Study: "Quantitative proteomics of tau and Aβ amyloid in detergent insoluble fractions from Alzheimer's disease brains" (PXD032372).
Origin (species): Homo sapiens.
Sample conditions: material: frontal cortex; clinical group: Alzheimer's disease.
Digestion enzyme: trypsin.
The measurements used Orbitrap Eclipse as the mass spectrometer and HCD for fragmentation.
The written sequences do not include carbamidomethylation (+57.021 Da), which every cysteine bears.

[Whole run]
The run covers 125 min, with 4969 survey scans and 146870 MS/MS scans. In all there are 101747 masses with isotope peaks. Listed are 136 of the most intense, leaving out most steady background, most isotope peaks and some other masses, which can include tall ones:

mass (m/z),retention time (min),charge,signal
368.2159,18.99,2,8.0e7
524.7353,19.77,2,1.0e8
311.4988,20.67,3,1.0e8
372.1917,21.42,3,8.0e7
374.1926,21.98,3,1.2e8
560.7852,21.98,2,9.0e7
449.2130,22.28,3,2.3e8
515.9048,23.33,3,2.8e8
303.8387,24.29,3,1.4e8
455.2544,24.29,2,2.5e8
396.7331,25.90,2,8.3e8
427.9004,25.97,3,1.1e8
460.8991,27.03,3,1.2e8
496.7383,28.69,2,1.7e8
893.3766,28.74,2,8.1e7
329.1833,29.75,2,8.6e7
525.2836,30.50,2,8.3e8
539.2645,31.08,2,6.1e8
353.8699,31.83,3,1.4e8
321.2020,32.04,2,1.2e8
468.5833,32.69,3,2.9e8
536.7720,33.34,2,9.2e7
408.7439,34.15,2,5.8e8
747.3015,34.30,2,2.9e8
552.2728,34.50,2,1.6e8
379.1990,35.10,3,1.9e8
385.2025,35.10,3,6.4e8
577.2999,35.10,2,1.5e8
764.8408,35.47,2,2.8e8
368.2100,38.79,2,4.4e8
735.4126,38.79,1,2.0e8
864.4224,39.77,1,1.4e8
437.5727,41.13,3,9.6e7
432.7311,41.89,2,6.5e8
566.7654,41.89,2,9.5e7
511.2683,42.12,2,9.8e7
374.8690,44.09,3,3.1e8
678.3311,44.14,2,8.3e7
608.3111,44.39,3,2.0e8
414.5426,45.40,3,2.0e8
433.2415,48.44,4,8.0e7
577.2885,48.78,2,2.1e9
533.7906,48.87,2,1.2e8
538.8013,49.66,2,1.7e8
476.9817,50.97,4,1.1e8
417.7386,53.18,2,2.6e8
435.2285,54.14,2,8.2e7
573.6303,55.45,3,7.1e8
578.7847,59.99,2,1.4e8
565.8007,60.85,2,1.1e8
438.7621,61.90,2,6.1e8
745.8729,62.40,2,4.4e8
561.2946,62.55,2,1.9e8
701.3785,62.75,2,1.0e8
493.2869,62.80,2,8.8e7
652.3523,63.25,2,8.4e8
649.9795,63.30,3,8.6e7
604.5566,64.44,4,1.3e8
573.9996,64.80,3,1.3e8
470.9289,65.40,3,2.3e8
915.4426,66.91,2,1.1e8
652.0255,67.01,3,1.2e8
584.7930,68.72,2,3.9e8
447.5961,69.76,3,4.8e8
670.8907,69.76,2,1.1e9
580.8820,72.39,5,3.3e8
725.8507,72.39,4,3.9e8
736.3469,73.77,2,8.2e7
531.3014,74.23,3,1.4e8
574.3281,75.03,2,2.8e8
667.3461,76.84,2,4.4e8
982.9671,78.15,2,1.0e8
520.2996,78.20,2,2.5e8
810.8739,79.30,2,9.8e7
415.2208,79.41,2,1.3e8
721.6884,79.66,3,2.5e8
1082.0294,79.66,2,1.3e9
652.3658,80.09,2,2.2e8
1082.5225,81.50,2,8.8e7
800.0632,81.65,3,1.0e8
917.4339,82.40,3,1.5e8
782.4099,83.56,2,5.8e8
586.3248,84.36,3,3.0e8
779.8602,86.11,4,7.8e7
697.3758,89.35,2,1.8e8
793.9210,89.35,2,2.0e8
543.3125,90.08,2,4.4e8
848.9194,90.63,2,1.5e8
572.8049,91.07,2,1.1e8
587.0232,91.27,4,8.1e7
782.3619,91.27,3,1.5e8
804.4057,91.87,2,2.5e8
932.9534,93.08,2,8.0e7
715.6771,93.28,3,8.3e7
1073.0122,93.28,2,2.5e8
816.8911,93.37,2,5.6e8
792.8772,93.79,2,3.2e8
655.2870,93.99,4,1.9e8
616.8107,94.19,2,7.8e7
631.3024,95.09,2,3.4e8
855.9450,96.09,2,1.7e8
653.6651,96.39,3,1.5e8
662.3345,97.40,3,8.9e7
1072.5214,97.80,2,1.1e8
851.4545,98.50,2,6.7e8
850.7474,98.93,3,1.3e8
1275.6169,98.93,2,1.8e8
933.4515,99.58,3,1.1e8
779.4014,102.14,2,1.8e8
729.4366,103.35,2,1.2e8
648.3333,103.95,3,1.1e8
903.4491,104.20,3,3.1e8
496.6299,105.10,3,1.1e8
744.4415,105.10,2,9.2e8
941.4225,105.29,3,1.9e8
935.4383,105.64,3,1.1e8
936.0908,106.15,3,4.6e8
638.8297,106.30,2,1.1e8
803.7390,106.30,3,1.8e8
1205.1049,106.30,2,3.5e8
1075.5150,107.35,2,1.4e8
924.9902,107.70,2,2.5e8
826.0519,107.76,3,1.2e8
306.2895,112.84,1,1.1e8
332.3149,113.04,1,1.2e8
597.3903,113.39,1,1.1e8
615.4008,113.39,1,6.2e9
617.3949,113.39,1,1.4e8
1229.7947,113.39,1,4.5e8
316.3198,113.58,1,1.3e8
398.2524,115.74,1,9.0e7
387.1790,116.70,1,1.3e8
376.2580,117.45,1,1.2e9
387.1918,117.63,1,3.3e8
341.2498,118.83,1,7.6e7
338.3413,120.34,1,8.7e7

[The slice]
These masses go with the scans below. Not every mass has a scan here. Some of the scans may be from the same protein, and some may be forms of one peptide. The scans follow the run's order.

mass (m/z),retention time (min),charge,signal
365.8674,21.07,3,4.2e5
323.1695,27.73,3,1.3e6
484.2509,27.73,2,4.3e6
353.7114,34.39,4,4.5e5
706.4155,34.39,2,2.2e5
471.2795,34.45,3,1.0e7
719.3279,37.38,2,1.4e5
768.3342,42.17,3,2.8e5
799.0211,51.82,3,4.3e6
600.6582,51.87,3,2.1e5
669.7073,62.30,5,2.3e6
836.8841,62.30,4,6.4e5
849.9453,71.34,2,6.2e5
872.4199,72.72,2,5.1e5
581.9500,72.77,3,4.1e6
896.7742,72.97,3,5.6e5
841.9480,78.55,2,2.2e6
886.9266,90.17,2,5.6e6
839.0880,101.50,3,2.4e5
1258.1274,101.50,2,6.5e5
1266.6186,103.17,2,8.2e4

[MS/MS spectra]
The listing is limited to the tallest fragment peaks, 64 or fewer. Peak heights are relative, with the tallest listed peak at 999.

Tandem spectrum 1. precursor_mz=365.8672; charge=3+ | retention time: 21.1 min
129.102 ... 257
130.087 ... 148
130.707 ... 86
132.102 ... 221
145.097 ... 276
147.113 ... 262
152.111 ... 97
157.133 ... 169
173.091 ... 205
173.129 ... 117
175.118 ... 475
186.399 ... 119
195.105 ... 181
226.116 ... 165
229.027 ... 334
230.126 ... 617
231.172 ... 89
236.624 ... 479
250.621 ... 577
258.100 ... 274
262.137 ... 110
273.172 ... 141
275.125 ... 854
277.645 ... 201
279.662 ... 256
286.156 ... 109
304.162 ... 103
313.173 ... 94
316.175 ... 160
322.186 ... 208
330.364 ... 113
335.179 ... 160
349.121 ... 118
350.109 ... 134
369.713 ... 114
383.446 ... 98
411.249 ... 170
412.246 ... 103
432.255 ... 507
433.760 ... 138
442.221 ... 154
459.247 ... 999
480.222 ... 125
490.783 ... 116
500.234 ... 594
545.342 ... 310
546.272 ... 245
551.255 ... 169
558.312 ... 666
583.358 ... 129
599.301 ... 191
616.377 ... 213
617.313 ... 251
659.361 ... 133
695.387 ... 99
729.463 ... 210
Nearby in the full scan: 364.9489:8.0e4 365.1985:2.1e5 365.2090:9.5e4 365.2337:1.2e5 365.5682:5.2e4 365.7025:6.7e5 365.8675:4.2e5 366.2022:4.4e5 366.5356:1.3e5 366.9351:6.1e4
Peak assignments: 147.113 [y_1] | 152.111 [y_2++] | 432.255 [y_3] | 545.342 [y_4] | 273.172 [y_4++] | 616.377 [y_5] | 729.463 [y_6] | 433.760 [y_7++] | 490.783 [y_8++] | 480.222 [b_4] | 551.255 [b_5] | 129.102 [y_1-H2O] | 130.087 [y_1-NH3] | 349.121 [b_3-H2O] | 350.109 [b_3-NH3]
Hits:
1) DNHLAIERK, 99%
Protein: Band 4.1-like protein 1 (EPB41L1, Q9H4G0)

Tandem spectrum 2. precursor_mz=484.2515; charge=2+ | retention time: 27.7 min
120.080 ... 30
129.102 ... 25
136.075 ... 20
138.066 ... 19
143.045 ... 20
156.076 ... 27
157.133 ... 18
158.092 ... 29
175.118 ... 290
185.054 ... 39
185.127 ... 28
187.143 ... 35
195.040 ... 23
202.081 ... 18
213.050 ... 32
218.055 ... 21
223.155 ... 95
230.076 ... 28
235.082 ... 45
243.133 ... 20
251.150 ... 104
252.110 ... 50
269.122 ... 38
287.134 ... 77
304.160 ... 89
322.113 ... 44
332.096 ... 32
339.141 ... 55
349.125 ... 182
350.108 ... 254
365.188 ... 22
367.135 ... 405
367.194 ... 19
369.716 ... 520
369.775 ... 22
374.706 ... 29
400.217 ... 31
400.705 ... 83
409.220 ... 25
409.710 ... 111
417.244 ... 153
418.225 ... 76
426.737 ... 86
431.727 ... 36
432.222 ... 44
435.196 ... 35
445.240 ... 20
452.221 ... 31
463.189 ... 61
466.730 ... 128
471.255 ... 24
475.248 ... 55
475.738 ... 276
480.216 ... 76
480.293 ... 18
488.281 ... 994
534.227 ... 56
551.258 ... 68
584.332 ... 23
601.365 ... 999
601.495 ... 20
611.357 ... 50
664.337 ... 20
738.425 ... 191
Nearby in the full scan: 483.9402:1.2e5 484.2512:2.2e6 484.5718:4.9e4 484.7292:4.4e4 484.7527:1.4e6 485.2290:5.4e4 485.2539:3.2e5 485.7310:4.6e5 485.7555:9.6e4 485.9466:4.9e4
Relative to scan 1, the neutral mass is about 128.09 Da lighter. Recurring here: scan 1's b_4 and b_5. Moved by the same mass, divided by the ion's charge: that scan's y_3 to 304.160 (y_2 here), y_4 to 417.244 (y_3 here), y_5 to 488.281 (y_4 here), y_6 to 601.365 (y_5 here), y_7++ to 369.716 (y_6++ here).
Peak assignments: 175.118 [y_1] | 304.160 [y_2] | 417.244 [y_3] | 488.281 [y_4] | 601.365 [y_5] | 738.425 [y_6] | 369.716 [y_6++] | 426.737 [y_7++] | 230.076 [b_2] | 367.135 [b_3] | 480.216 [b_4] | 551.258 [b_5] | 664.337 [b_6] | 158.092 [y_1-NH3] | 287.134 [y_2-NH3] | 400.217 [y_3-NH3] | 471.255 [y_4-NH3] | 418.225 [y_7-NH3++] | 213.050 [b_2-NH3] | 349.125 [b_3-H2O] | 350.108 [b_3-NH3] | 463.189 [b_4-NH3] | 534.227 [b_5-NH3] | 202.081 [a_2] | 339.141 [a_3] | 452.221 [a_4] | 475.248 [parent-H2O++] | 475.738 [parent-NH3++] | 157.133 [int(LA-CO)] | 185.127 [int(LA)] | 223.155 [int(HL-CO)] | 243.133 [int(IE)] | 251.150 [int(HL)] | 252.110 [int(NH)]
Hits:
1) DNHLAIER, 99%
Protein: Band 4.1-like protein 1 (EPB41L1, Q9H4G0)

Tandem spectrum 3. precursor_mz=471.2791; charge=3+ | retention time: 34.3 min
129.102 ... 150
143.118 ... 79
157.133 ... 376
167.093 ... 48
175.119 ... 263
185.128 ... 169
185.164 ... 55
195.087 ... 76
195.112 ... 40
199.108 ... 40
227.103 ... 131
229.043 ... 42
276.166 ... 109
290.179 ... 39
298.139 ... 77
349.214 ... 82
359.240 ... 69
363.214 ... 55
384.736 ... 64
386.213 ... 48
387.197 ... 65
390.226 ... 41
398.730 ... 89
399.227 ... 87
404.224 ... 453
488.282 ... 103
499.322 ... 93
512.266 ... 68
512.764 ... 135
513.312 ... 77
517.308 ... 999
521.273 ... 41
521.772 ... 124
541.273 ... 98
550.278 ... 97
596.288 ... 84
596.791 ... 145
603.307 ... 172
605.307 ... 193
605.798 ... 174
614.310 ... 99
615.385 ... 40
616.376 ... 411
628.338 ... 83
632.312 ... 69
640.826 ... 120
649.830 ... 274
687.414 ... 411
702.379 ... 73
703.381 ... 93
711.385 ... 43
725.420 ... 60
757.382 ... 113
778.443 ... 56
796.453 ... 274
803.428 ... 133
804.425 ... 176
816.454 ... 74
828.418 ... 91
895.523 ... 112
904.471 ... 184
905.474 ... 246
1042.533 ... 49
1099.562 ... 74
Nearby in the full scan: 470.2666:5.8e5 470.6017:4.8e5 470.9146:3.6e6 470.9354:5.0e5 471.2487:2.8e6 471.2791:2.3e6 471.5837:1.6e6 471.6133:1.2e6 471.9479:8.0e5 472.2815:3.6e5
Peak assignments: 175.119 [y_1] | 276.166 [y_2] | 404.224 [y_3] | 517.308 [y_4] | 616.376 [y_5] | 687.414 [y_6] | 816.454 [y_7] | 129.102 [b_2++] | 499.322 [b_4] | 725.420 [b_6] | 363.214 [b_6++] | 796.453 [b_7] | 398.730 [b_7++] | 895.523 [b_8] | 386.213 [y_3-H2O] | 387.197 [y_3-NH3] | 290.179 [b_5-NH3++] | 778.443 [b_7-H2O] | 199.108 [int(EP-CO)] | 227.103 [int(EP)] | 298.139 [int(PEA)]
Hits:
1) KKIEPEAVLQTR, 99%
Protein: Band 4.1-like protein 1 (EPB41L1, Q9H4G0)
Apparently also in the isolation window: LAQGHTTVDELAR/3 at m/z 470.92, with 185.128 [b_2] | 359.240 [y_3] | 488.282 [y_4] | 603.307 [y_5] | 702.379 [y_6] | 803.428 [y_7] | 904.471 [y_8]

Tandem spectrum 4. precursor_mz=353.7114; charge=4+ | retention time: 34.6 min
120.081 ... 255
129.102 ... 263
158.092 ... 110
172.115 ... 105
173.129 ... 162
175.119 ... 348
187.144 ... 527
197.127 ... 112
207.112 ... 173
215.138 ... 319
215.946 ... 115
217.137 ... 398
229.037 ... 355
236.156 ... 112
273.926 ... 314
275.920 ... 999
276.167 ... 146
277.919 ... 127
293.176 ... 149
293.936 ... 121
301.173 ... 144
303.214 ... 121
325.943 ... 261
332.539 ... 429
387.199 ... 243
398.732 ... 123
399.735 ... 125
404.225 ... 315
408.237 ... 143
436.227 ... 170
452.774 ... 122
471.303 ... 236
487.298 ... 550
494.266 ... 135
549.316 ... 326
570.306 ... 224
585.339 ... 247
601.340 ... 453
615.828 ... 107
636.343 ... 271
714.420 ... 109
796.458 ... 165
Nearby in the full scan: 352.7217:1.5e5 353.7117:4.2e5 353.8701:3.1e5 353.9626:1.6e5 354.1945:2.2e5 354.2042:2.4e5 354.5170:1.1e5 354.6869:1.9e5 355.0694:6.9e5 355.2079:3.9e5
Same neutral mass as scan 3, in a different charge state and at about the same time. Recurring here: scan 3's b_2++, b_7, b_7++, y_1, y_2 and y_3.
Peak assignments: 175.119 [y_1] | 276.167 [y_2] | 404.225 [y_3] | 129.102 [b_2++] | 796.458 [b_7] | 398.732 [b_7++] | 158.092 [y_1-NH3] | 387.199 [y_3-NH3]
Hits:
1) KKIEPEAVLQTR, 90%
Protein: Band 4.1-like protein 1 (EPB41L1, Q9H4G0)

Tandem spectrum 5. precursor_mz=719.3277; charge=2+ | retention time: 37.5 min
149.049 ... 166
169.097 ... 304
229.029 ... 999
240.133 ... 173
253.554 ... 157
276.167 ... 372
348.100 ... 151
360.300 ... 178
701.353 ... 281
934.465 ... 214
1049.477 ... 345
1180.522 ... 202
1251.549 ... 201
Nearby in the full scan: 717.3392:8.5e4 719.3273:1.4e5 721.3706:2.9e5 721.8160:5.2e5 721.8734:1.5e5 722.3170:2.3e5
Peak assignments: 934.465 [y_8] | 1049.477 [y_9] | 1180.522 [y_10] | 1251.549 [y_11] | 701.353 [y_6-NH3] | 169.097 [b_2-H2O] | 240.133 [b_3-H2O]
Hits:
1) VSAMDN[Deamidated]TQENSLK, 40%
2) VSAMDNTQEN[Deamidated]SLK, 35%
3) VSAMDNTQ[Deamidated]ENSLK, 5%
Positional isomers that this scan does not fully resolve.
Protein: a variant or close relative of Band 4.1-like protein 1 (EPB41L1, Q9H4G0)

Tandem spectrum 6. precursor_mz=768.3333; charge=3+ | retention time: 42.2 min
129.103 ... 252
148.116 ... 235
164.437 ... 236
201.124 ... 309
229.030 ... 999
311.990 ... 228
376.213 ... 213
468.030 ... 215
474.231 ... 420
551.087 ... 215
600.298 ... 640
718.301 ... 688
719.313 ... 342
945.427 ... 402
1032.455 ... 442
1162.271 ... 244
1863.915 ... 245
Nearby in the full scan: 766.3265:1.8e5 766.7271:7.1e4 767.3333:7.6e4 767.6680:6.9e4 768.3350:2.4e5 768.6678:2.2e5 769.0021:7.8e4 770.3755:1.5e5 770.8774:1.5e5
Peak assignments: 474.231 [y_4] | 718.301 [y_6] | 945.427 [y_9] | 1032.455 [y_10] | 600.298 [b_6] | 201.124 [a_2]
Hits:
1) DLN[Deamidated]KGAPSQDDESGGIEDSPDR, 60%
Protein: Band 4.1-like protein 1 (EPB41L1, Q9H4G0), if the peptide is right

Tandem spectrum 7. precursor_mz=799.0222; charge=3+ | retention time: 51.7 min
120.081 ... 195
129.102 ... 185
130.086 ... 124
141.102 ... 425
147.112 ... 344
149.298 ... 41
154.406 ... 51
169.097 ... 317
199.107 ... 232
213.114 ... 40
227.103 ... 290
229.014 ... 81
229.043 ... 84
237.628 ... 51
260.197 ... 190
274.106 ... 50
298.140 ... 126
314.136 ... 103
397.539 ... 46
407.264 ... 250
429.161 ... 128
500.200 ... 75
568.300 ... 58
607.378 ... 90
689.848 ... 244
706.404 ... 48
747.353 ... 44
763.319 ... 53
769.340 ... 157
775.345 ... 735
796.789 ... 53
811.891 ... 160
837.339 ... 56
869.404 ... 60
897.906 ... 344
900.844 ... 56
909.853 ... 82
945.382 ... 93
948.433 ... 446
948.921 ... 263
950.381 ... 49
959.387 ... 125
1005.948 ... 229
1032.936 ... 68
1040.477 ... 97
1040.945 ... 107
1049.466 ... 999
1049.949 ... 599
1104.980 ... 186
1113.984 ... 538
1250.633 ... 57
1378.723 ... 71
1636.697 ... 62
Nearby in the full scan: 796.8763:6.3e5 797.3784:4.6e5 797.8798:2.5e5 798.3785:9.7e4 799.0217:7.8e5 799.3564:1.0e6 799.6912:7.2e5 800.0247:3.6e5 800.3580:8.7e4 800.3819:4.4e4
Peak assignments: 147.112 [y_1] | 260.197 [y_2] | 407.264 [y_3] | 607.378 [y_5] | 568.300 [y_9++] | 1250.633 [y_10] | 1378.723 [y_11] | 689.848 [y_11++] | 747.353 [y_12++] | 811.891 [y_13++] | 869.404 [y_14++] | 897.906 [y_15++] | 948.433 [y_16++] | 1005.948 [y_17++] | 1049.466 [y_18++] | 1113.984 [y_19++] | 775.345 [y_20+++] | 169.097 [b_2] | 298.140 [b_3] | 500.200 [b_5] | 837.339 [b_15++] | 945.382 [b_17++] | 129.102 [y_1-H2O] | 130.086 [y_1-NH3] | 1040.477 [y_18-H2O++] | 1040.945 [y_18-NH3++] | 1104.980 [y_19-H2O++] | 141.102 [a_2] | 199.107 [int(PE-CO)] | 227.103 [int(PE)] | 314.136 [int(PES)] | 429.161 [int(PESD)] | 120.081 [F immonium]
Hits:
1) APESDTGDEDQDQERDTVFLK, 99%
Protein: Band 4.1-like protein 1 (EPB41L1, Q9H4G0)

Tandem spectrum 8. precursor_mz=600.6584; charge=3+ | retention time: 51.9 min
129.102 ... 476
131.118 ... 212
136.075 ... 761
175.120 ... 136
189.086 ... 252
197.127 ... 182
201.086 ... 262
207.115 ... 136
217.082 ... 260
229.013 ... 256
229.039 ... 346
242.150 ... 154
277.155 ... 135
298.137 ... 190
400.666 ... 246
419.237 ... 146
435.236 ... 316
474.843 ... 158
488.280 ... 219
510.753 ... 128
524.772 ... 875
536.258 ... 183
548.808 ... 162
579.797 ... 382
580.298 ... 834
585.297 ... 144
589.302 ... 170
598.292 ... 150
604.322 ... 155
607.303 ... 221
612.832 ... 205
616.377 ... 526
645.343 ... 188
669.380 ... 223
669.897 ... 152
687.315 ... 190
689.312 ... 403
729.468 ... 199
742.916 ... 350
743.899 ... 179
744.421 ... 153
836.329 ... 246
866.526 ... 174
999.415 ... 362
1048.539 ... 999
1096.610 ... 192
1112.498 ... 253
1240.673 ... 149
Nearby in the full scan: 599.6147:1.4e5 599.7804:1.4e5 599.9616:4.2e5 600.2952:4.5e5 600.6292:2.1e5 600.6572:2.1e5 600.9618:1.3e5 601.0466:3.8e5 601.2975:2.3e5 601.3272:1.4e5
Peak assignments: 616.377 [y_5] | 729.468 [y_6] | 866.526 [y_7] | 612.832 [y_10++] | 669.380 [y_11++] | 742.916 [y_12++] | 217.082 [b_2] | 536.258 [b_9++] | 129.102 [y_1-H2O] | 604.322 [y_10-NH3++] | 298.137 [b_3-H2O] | 189.086 [a_2]
Hits:
1) DTVFLKDN[Deamidated]HLAIERK, 95%
Protein: Band 4.1-like protein 1 (EPB41L1, Q9H4G0)

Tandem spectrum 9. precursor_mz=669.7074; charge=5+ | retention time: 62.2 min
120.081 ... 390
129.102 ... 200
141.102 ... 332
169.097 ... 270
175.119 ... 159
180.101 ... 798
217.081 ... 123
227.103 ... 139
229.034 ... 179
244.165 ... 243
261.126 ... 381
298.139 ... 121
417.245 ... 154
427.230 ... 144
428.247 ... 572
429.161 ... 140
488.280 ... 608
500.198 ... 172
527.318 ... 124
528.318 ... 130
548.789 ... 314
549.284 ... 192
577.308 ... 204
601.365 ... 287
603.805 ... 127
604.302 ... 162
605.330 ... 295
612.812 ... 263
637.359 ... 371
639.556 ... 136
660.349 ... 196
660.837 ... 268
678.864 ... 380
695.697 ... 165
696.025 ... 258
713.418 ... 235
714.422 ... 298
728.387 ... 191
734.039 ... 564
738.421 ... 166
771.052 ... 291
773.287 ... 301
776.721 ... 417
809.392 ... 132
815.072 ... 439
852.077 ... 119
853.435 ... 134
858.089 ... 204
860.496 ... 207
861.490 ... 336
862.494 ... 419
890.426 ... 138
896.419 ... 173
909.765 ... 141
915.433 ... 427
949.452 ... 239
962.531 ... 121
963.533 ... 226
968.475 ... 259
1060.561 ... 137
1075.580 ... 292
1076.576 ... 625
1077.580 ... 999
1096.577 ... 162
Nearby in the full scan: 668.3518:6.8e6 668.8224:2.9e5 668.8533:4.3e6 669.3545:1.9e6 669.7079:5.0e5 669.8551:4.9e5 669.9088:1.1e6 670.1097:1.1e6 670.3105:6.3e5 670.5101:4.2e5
Compared with scan 7, this peptide measures about 949.46 Da heavier. Shared peaks include that scan's b_2, b_3 and b_5. Shifted by that mass: scan 7's y_1 to 1096.577 (y_9 here).
Peak assignments: 175.119 [y_1] | 417.245 [y_3] | 488.280 [y_4] | 601.365 [y_5] | 738.421 [y_6] | 427.230 [y_7++] | 968.475 [y_8] | 1096.577 [y_9] | 548.789 [y_9++] | 605.330 [y_10++] | 678.864 [y_11++] | 695.697 [y_17+++] | 734.039 [y_18+++] | 776.721 [y_19+++] | 815.072 [y_20+++] | 858.089 [y_21+++] | 896.419 [y_22+++] | 915.433 [y_23+++] | 169.097 [b_2] | 298.139 [b_3] | 500.198 [b_5] | 773.287 [b_8] | 141.102 [a_2] | 217.081 [int(ES)] | 227.103 [int(PE)] | 429.161 [int(PESD)] | 120.081 [F immonium] | 696.025 [y_17+++ iso1]
Hits:
1) APESDTGDEDQDQERDTVFLKDN[Deamidated]HLAIER, 98%
Protein: Band 4.1-like protein 1 (EPB41L1, Q9H4G0)

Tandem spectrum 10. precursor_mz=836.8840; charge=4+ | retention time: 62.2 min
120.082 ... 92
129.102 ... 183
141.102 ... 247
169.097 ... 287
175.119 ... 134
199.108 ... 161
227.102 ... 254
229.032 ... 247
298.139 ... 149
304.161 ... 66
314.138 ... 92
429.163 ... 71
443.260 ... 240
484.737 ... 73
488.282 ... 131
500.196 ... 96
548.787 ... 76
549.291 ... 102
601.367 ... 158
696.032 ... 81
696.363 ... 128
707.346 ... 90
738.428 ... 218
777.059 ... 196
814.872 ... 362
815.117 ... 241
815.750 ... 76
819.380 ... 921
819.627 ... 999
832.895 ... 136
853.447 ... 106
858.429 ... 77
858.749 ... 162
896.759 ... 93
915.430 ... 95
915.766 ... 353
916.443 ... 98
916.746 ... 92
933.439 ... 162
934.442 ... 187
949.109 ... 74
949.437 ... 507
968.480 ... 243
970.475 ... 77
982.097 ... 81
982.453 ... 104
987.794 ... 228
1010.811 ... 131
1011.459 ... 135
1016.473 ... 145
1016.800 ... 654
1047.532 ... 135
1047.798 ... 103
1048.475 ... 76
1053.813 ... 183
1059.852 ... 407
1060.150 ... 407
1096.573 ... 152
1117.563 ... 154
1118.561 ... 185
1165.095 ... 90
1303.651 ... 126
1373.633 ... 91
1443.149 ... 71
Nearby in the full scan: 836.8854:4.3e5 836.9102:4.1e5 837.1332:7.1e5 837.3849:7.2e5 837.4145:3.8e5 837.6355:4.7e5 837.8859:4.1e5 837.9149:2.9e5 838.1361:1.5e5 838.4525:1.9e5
The same neutral mass as scan 9, at another charge and at about the same time. Shared peaks include scan 9's y_1, y_4, y_5, y_6, y_8, y_9, y_9++ and y_23+++.
Peak assignments: 175.119 [y_1] | 304.161 [y_2] | 488.282 [y_4] | 601.367 [y_5] | 738.428 [y_6] | 853.447 [y_7] | 968.480 [y_8] | 484.737 [y_8++] | 1096.573 [y_9] | 548.787 [y_9++] | 915.430 [y_23+++] | 949.109 [y_24+++] | 1016.473 [y_26+++] | 169.097 [b_2] | 298.139 [b_3] | 500.196 [b_5] | 141.102 [a_2] | 429.163 [int(PESD)] | 120.082 [F immonium] | 549.291 [y_9++ iso1]
Hits:
1) APESDTGDEDQDQERDTVFLKDN[Deamidated]HLAIER, 90%
Protein: Band 4.1-like protein 1 (EPB41L1, Q9H4G0)

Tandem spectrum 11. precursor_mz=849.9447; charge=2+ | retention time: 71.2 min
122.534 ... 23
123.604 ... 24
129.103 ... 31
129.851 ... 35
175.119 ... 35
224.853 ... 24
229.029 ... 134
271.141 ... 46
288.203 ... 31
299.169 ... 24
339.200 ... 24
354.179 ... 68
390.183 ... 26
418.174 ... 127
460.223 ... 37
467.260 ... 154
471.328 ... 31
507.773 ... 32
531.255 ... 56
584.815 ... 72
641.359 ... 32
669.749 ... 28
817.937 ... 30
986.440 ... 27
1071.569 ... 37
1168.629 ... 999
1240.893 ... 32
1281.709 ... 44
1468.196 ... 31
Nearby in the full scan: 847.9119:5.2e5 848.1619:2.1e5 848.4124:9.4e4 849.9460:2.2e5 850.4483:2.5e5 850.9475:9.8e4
Peak assignments: 175.119 [y_1] | 288.203 [y_2] | 507.773 [y_9++] | 1071.569 [y_10] | 1168.629 [y_11] | 584.815 [y_11++] | 1281.709 [y_12] | 641.359 [y_12++] | 271.141 [b_4] | 418.174 [b_5] | 531.255 [b_6] | 354.179 [b_5-CH4SO] | 467.260 [b_6-CH4SO]
Hits:
1) GAAAM[Oxidation]IPGPQTVATEIR, 90%
Protein: Band 4.1-like protein 1 (EPB41L1, Q9H4G0)

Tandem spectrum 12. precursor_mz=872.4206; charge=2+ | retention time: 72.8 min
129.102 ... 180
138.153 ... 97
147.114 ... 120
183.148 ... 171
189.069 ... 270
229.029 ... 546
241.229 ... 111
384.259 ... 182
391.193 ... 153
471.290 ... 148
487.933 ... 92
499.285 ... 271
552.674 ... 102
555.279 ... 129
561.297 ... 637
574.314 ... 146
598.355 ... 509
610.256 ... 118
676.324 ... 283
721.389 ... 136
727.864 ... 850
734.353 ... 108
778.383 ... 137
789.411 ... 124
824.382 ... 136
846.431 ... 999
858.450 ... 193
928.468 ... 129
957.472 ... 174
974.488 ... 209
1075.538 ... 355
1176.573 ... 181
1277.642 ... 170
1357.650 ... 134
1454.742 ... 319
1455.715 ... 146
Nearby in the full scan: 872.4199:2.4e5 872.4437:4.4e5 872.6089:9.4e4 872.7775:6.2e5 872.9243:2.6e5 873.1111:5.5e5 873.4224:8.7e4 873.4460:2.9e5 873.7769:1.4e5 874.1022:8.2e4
Peak assignments: 147.114 [y_1] | 574.314 [y_5] | 721.389 [y_6] | 858.450 [y_7] | 1357.650 [y_12] | 1454.742 [y_13] | 727.864 [y_13++] | 778.383 [y_14++] | 189.069 [b_2] | 129.102 [y_1-H2O]
Hits:
1) GMTPGEAEIHFLENAK, 90%
Protein: Band 4.1-like protein 1 (EPB41L1, Q9H4G0)
Apparently also in the isolation window: VDKGVVPLAGTDGETTTQGLDGLSER/3 at m/z 872.44, with 391.193 [y_3] | 499.285 [b_5] | 561.297 [y_5] | 598.355 [b_6] | 676.324 [y_6] | 789.411 [y_7] | 846.431 [y_8] | 974.488 [y_9] | 1075.538 [y_10]

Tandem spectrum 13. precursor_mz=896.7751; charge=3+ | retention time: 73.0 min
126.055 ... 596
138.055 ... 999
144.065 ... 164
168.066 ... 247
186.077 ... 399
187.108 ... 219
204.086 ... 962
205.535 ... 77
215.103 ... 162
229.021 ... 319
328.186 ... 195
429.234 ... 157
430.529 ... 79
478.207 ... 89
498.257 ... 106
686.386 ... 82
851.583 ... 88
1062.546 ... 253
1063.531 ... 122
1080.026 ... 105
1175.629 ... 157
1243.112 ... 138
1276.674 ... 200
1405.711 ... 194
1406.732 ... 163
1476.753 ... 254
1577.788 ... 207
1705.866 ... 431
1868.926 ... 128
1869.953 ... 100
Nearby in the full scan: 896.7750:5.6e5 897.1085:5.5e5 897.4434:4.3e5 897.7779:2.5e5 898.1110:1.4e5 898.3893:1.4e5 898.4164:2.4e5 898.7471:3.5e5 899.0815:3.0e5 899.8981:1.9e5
Peak assignments: 686.386 [y_6] | 1062.546 [y_10] | 1175.629 [y_11] | 1276.674 [y_12] | 1405.711 [y_13] | 1476.753 [y_14] | 1577.788 [y_15] | 1705.866 [y_17] | 1868.926 [y_18] | 215.103 [b_2] | 328.186 [b_3] | 429.234 [b_4] | 498.257 [b_5-H2O] | 187.108 [a_2] | 138.055 [HexNAc fragment] | 144.065 [HexNAc fragment] | 168.066 [HexNAc-2H2O] | 186.077 [HexNAc-H2O] | 204.086 [HexNAc] | 1243.112 [Y0++]
Hits:
1) DVLTSTYGATAETLSTSTTTHVTK and O-linked sugar of composition HexNAc1 (+203.079 Da), position not fixed by the fragments, 90%
Protein: Band 4.1-like protein 1 (EPB41L1, Q9H4G0)

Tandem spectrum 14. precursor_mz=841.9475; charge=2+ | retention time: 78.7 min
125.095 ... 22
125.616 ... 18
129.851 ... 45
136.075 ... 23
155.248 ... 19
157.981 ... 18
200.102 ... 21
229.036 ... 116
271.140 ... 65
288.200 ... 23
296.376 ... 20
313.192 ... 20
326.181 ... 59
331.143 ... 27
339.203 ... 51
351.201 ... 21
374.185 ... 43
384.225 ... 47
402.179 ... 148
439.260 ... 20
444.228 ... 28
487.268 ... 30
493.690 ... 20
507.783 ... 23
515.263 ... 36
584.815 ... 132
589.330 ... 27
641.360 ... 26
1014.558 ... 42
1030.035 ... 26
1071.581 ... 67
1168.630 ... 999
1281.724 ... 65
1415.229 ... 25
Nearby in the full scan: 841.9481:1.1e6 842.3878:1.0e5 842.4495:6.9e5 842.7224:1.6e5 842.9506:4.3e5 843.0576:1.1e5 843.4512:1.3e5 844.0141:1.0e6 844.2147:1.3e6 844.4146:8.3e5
Against scan 11, this peptide measures about 15.99 Da lighter. Recurring here: scan 11's b_4, y_2, y_9++, y_10, y_11, y_11++, y_12 and y_12++. Shifted by that mass: that scan's b_5 to 402.179, b_6 to 515.263.
Peak assignments: 288.200 [y_2] | 589.330 [y_5] | 1014.558 [y_9] | 507.783 [y_9++] | 1071.581 [y_10] | 1168.630 [y_11] | 584.815 [y_11++] | 1281.724 [y_12] | 641.360 [y_12++] | 200.102 [b_3] | 271.140 [b_4] | 402.179 [b_5] | 515.263 [b_6] | 374.185 [a_5] | 487.268 [a_6]
Hits:
1) GAAAMIPGPQTVATEIR, 99%
Protein: Band 4.1-like protein 1 (EPB41L1, Q9H4G0)

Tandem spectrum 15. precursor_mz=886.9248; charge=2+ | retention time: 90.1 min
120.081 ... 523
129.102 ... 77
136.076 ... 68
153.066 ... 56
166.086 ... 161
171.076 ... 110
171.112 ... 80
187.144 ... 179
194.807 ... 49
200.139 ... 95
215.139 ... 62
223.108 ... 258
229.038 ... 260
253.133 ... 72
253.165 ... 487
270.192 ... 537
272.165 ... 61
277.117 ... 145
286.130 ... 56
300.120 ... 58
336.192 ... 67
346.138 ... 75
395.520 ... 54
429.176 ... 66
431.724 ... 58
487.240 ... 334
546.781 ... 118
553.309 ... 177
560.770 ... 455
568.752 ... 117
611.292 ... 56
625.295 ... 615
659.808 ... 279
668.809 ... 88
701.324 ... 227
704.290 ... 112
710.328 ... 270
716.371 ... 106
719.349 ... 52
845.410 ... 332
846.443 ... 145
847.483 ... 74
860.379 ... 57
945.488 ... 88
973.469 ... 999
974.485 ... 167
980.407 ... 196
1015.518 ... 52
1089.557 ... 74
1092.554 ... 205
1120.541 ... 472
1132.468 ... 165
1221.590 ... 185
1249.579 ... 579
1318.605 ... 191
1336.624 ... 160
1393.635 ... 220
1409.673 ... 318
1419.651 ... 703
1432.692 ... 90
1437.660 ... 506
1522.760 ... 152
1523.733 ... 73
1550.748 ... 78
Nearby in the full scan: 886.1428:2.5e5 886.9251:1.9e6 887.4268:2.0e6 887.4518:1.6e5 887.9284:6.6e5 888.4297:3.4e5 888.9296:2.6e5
Peak assignments: 166.086 [y_1] | 223.108 [y_2] | 336.192 [y_3] | 270.192 [b_2] | 553.309 [b_5] | 716.371 [b_6] | 845.410 [b_7] | 973.469 [b_8] | 487.240 [b_8++] | 1120.541 [b_9] | 560.770 [b_9++] | 1249.579 [b_10] | 625.295 [b_10++] | 1336.624 [b_11] | 668.809 [b_11++] | 1437.660 [b_12] | 1550.748 [b_13] | 253.165 [b_2-NH3] | 1318.605 [b_11-H2O] | 659.808 [b_11-H2O++] | 1419.651 [b_12-H2O] | 710.328 [b_12-H2O++] | 1221.590 [a_10] | 1409.673 [a_12] | 1522.760 [a_13] | 171.112 [int(IG)] | 187.144 [int(TI-CO)] | 215.139 [int(TI)] | 277.117 [int(FE)] | 704.290 [int(PGEYEQ)] | 120.081 [F immonium] | 136.076 [Y immonium]
Hits:
1) IRPGEYEQFESTIGF, 99%
Protein: Band 4.1-like protein 1 (EPB41L1, Q9H4G0)

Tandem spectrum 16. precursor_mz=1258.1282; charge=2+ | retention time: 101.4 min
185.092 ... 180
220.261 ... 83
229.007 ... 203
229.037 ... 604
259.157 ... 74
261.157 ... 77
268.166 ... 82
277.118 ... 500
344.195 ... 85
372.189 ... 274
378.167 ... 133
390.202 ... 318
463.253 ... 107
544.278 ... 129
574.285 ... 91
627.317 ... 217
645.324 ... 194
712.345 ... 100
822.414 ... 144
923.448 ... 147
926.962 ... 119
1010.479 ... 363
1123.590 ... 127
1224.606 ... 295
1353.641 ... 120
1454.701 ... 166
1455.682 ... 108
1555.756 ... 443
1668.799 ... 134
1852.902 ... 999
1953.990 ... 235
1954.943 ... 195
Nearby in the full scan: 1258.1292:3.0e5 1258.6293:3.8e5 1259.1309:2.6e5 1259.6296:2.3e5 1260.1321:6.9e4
Peak assignments: 822.414 [y_7] | 923.448 [y_8] | 1010.479 [y_9] | 1224.606 [y_11] | 1353.641 [y_12] | 1454.701 [y_13] | 1555.756 [y_14] | 1852.902 [y_17] | 926.962 [y_17++] | 1953.990 [y_18] | 277.118 [b_2] | 390.202 [b_3] | 372.189 [b_3-H2O] | 544.278 [b_5-H2O] | 645.324 [b_6-H2O] | 185.092 [int(PS)]
Hits:
1) EFIATTPSITTETISTTMENSLK, 99%
Protein: Band 4.1-like protein 1 (EPB41L1, Q9H4G0)

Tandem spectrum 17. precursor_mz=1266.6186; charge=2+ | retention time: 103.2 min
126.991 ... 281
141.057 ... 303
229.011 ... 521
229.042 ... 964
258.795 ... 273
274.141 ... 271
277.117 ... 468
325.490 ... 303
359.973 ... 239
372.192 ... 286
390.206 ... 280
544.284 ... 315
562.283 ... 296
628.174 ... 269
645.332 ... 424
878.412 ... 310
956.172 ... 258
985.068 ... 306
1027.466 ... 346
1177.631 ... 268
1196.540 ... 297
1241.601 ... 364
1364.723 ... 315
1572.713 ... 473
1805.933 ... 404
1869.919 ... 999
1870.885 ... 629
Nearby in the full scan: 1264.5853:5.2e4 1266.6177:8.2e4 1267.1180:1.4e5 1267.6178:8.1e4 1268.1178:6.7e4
Relative to scan 16, this peptide measures about 16.98 Da heavier. Shared peaks include scan 16's b_2 and b_3. Shifted by that mass: scan 16's y_9 to 1027.466, y_11 to 1241.601, y_14 to 1572.713, y_17 to 1869.919.
Peak assignments: 1027.466 [y_9] | 1241.601 [y_11] | 1572.713 [y_14] | 1869.919 [y_17] | 277.117 [b_2] | 390.206 [b_3] | 562.283 [b_5] | 878.412 [y_16-NH3++] | 372.192 [b_3-H2O] | 544.284 [b_5-H2O] | 645.332 [b_6-H2O] | 274.141 [int(ATT)]
Hits:
1) EFIATTPSITTETISTTM[Oxidation]EN[Deamidated]SLK, 75%
Protein: Band 4.1-like protein 1 (EPB41L1, Q9H4G0), if the peptide is right

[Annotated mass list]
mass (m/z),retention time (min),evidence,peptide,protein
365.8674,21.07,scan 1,DNHLAIERK,EPB41L1
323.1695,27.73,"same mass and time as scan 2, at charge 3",DNHLAIER,EPB41L1
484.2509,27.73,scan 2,DNHLAIER,EPB41L1
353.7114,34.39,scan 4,KKIEPEAVLQTR,EPB41L1
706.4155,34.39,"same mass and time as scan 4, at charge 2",KKIEPEAVLQTR,EPB41L1
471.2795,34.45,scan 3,KKIEPEAVLQTR,EPB41L1
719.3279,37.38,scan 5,VSAMDN[Deamidated]TQENSLK (site uncertain),a variant or close relative of EPB41L1
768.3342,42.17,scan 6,DLN[Deamidated]KGAPSQDDESGGIEDSPDR (uncertain),"EPB41L1, if the peptide is right"
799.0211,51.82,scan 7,APESDTGDEDQDQERDTVFLK,EPB41L1
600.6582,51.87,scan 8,DTVFLKDN[Deamidated]HLAIERK,EPB41L1
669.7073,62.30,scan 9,APESDTGDEDQDQERDTVFLKDN[Deamidated]HLAIER,EPB41L1
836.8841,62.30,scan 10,APESDTGDEDQDQERDTVFLKDN[Deamidated]HLAIER,EPB41L1
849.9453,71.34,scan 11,GAAAM[Oxidation]IPGPQTVATEIR,EPB41L1
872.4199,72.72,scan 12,GMTPGEAEIHFLENAK,EPB41L1
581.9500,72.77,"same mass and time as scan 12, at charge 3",GMTPGEAEIHFLENAK,EPB41L1
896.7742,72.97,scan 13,DVLTSTYGATAETLSTSTTTHVTK with O-linked sugar of composition HexNAc1 (+203.079 Da); the site is not settled,EPB41L1
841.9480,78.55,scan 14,GAAAMIPGPQTVATEIR,EPB41L1
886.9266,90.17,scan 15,IRPGEYEQFESTIGF,EPB41L1
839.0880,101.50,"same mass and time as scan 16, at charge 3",EFIATTPSITTETISTTMENSLK,EPB41L1
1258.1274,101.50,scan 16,EFIATTPSITTETISTTMENSLK,EPB41L1
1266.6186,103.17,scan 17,EFIATTPSITTETISTTM[Oxidation]EN[Deamidated]SLK (uncertain),"EPB41L1, if the peptide is right"

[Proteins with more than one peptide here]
- Scans 1, 2, 3, 4, 5, 7, 8, 9, 10, 11, 12, 13, 14, 15 and 16: 12 peptides of Band 4.1-like protein 1 (EPB41L1, Q9H4G0) or of its close relatives. Scans 6 and 17 may belong here too.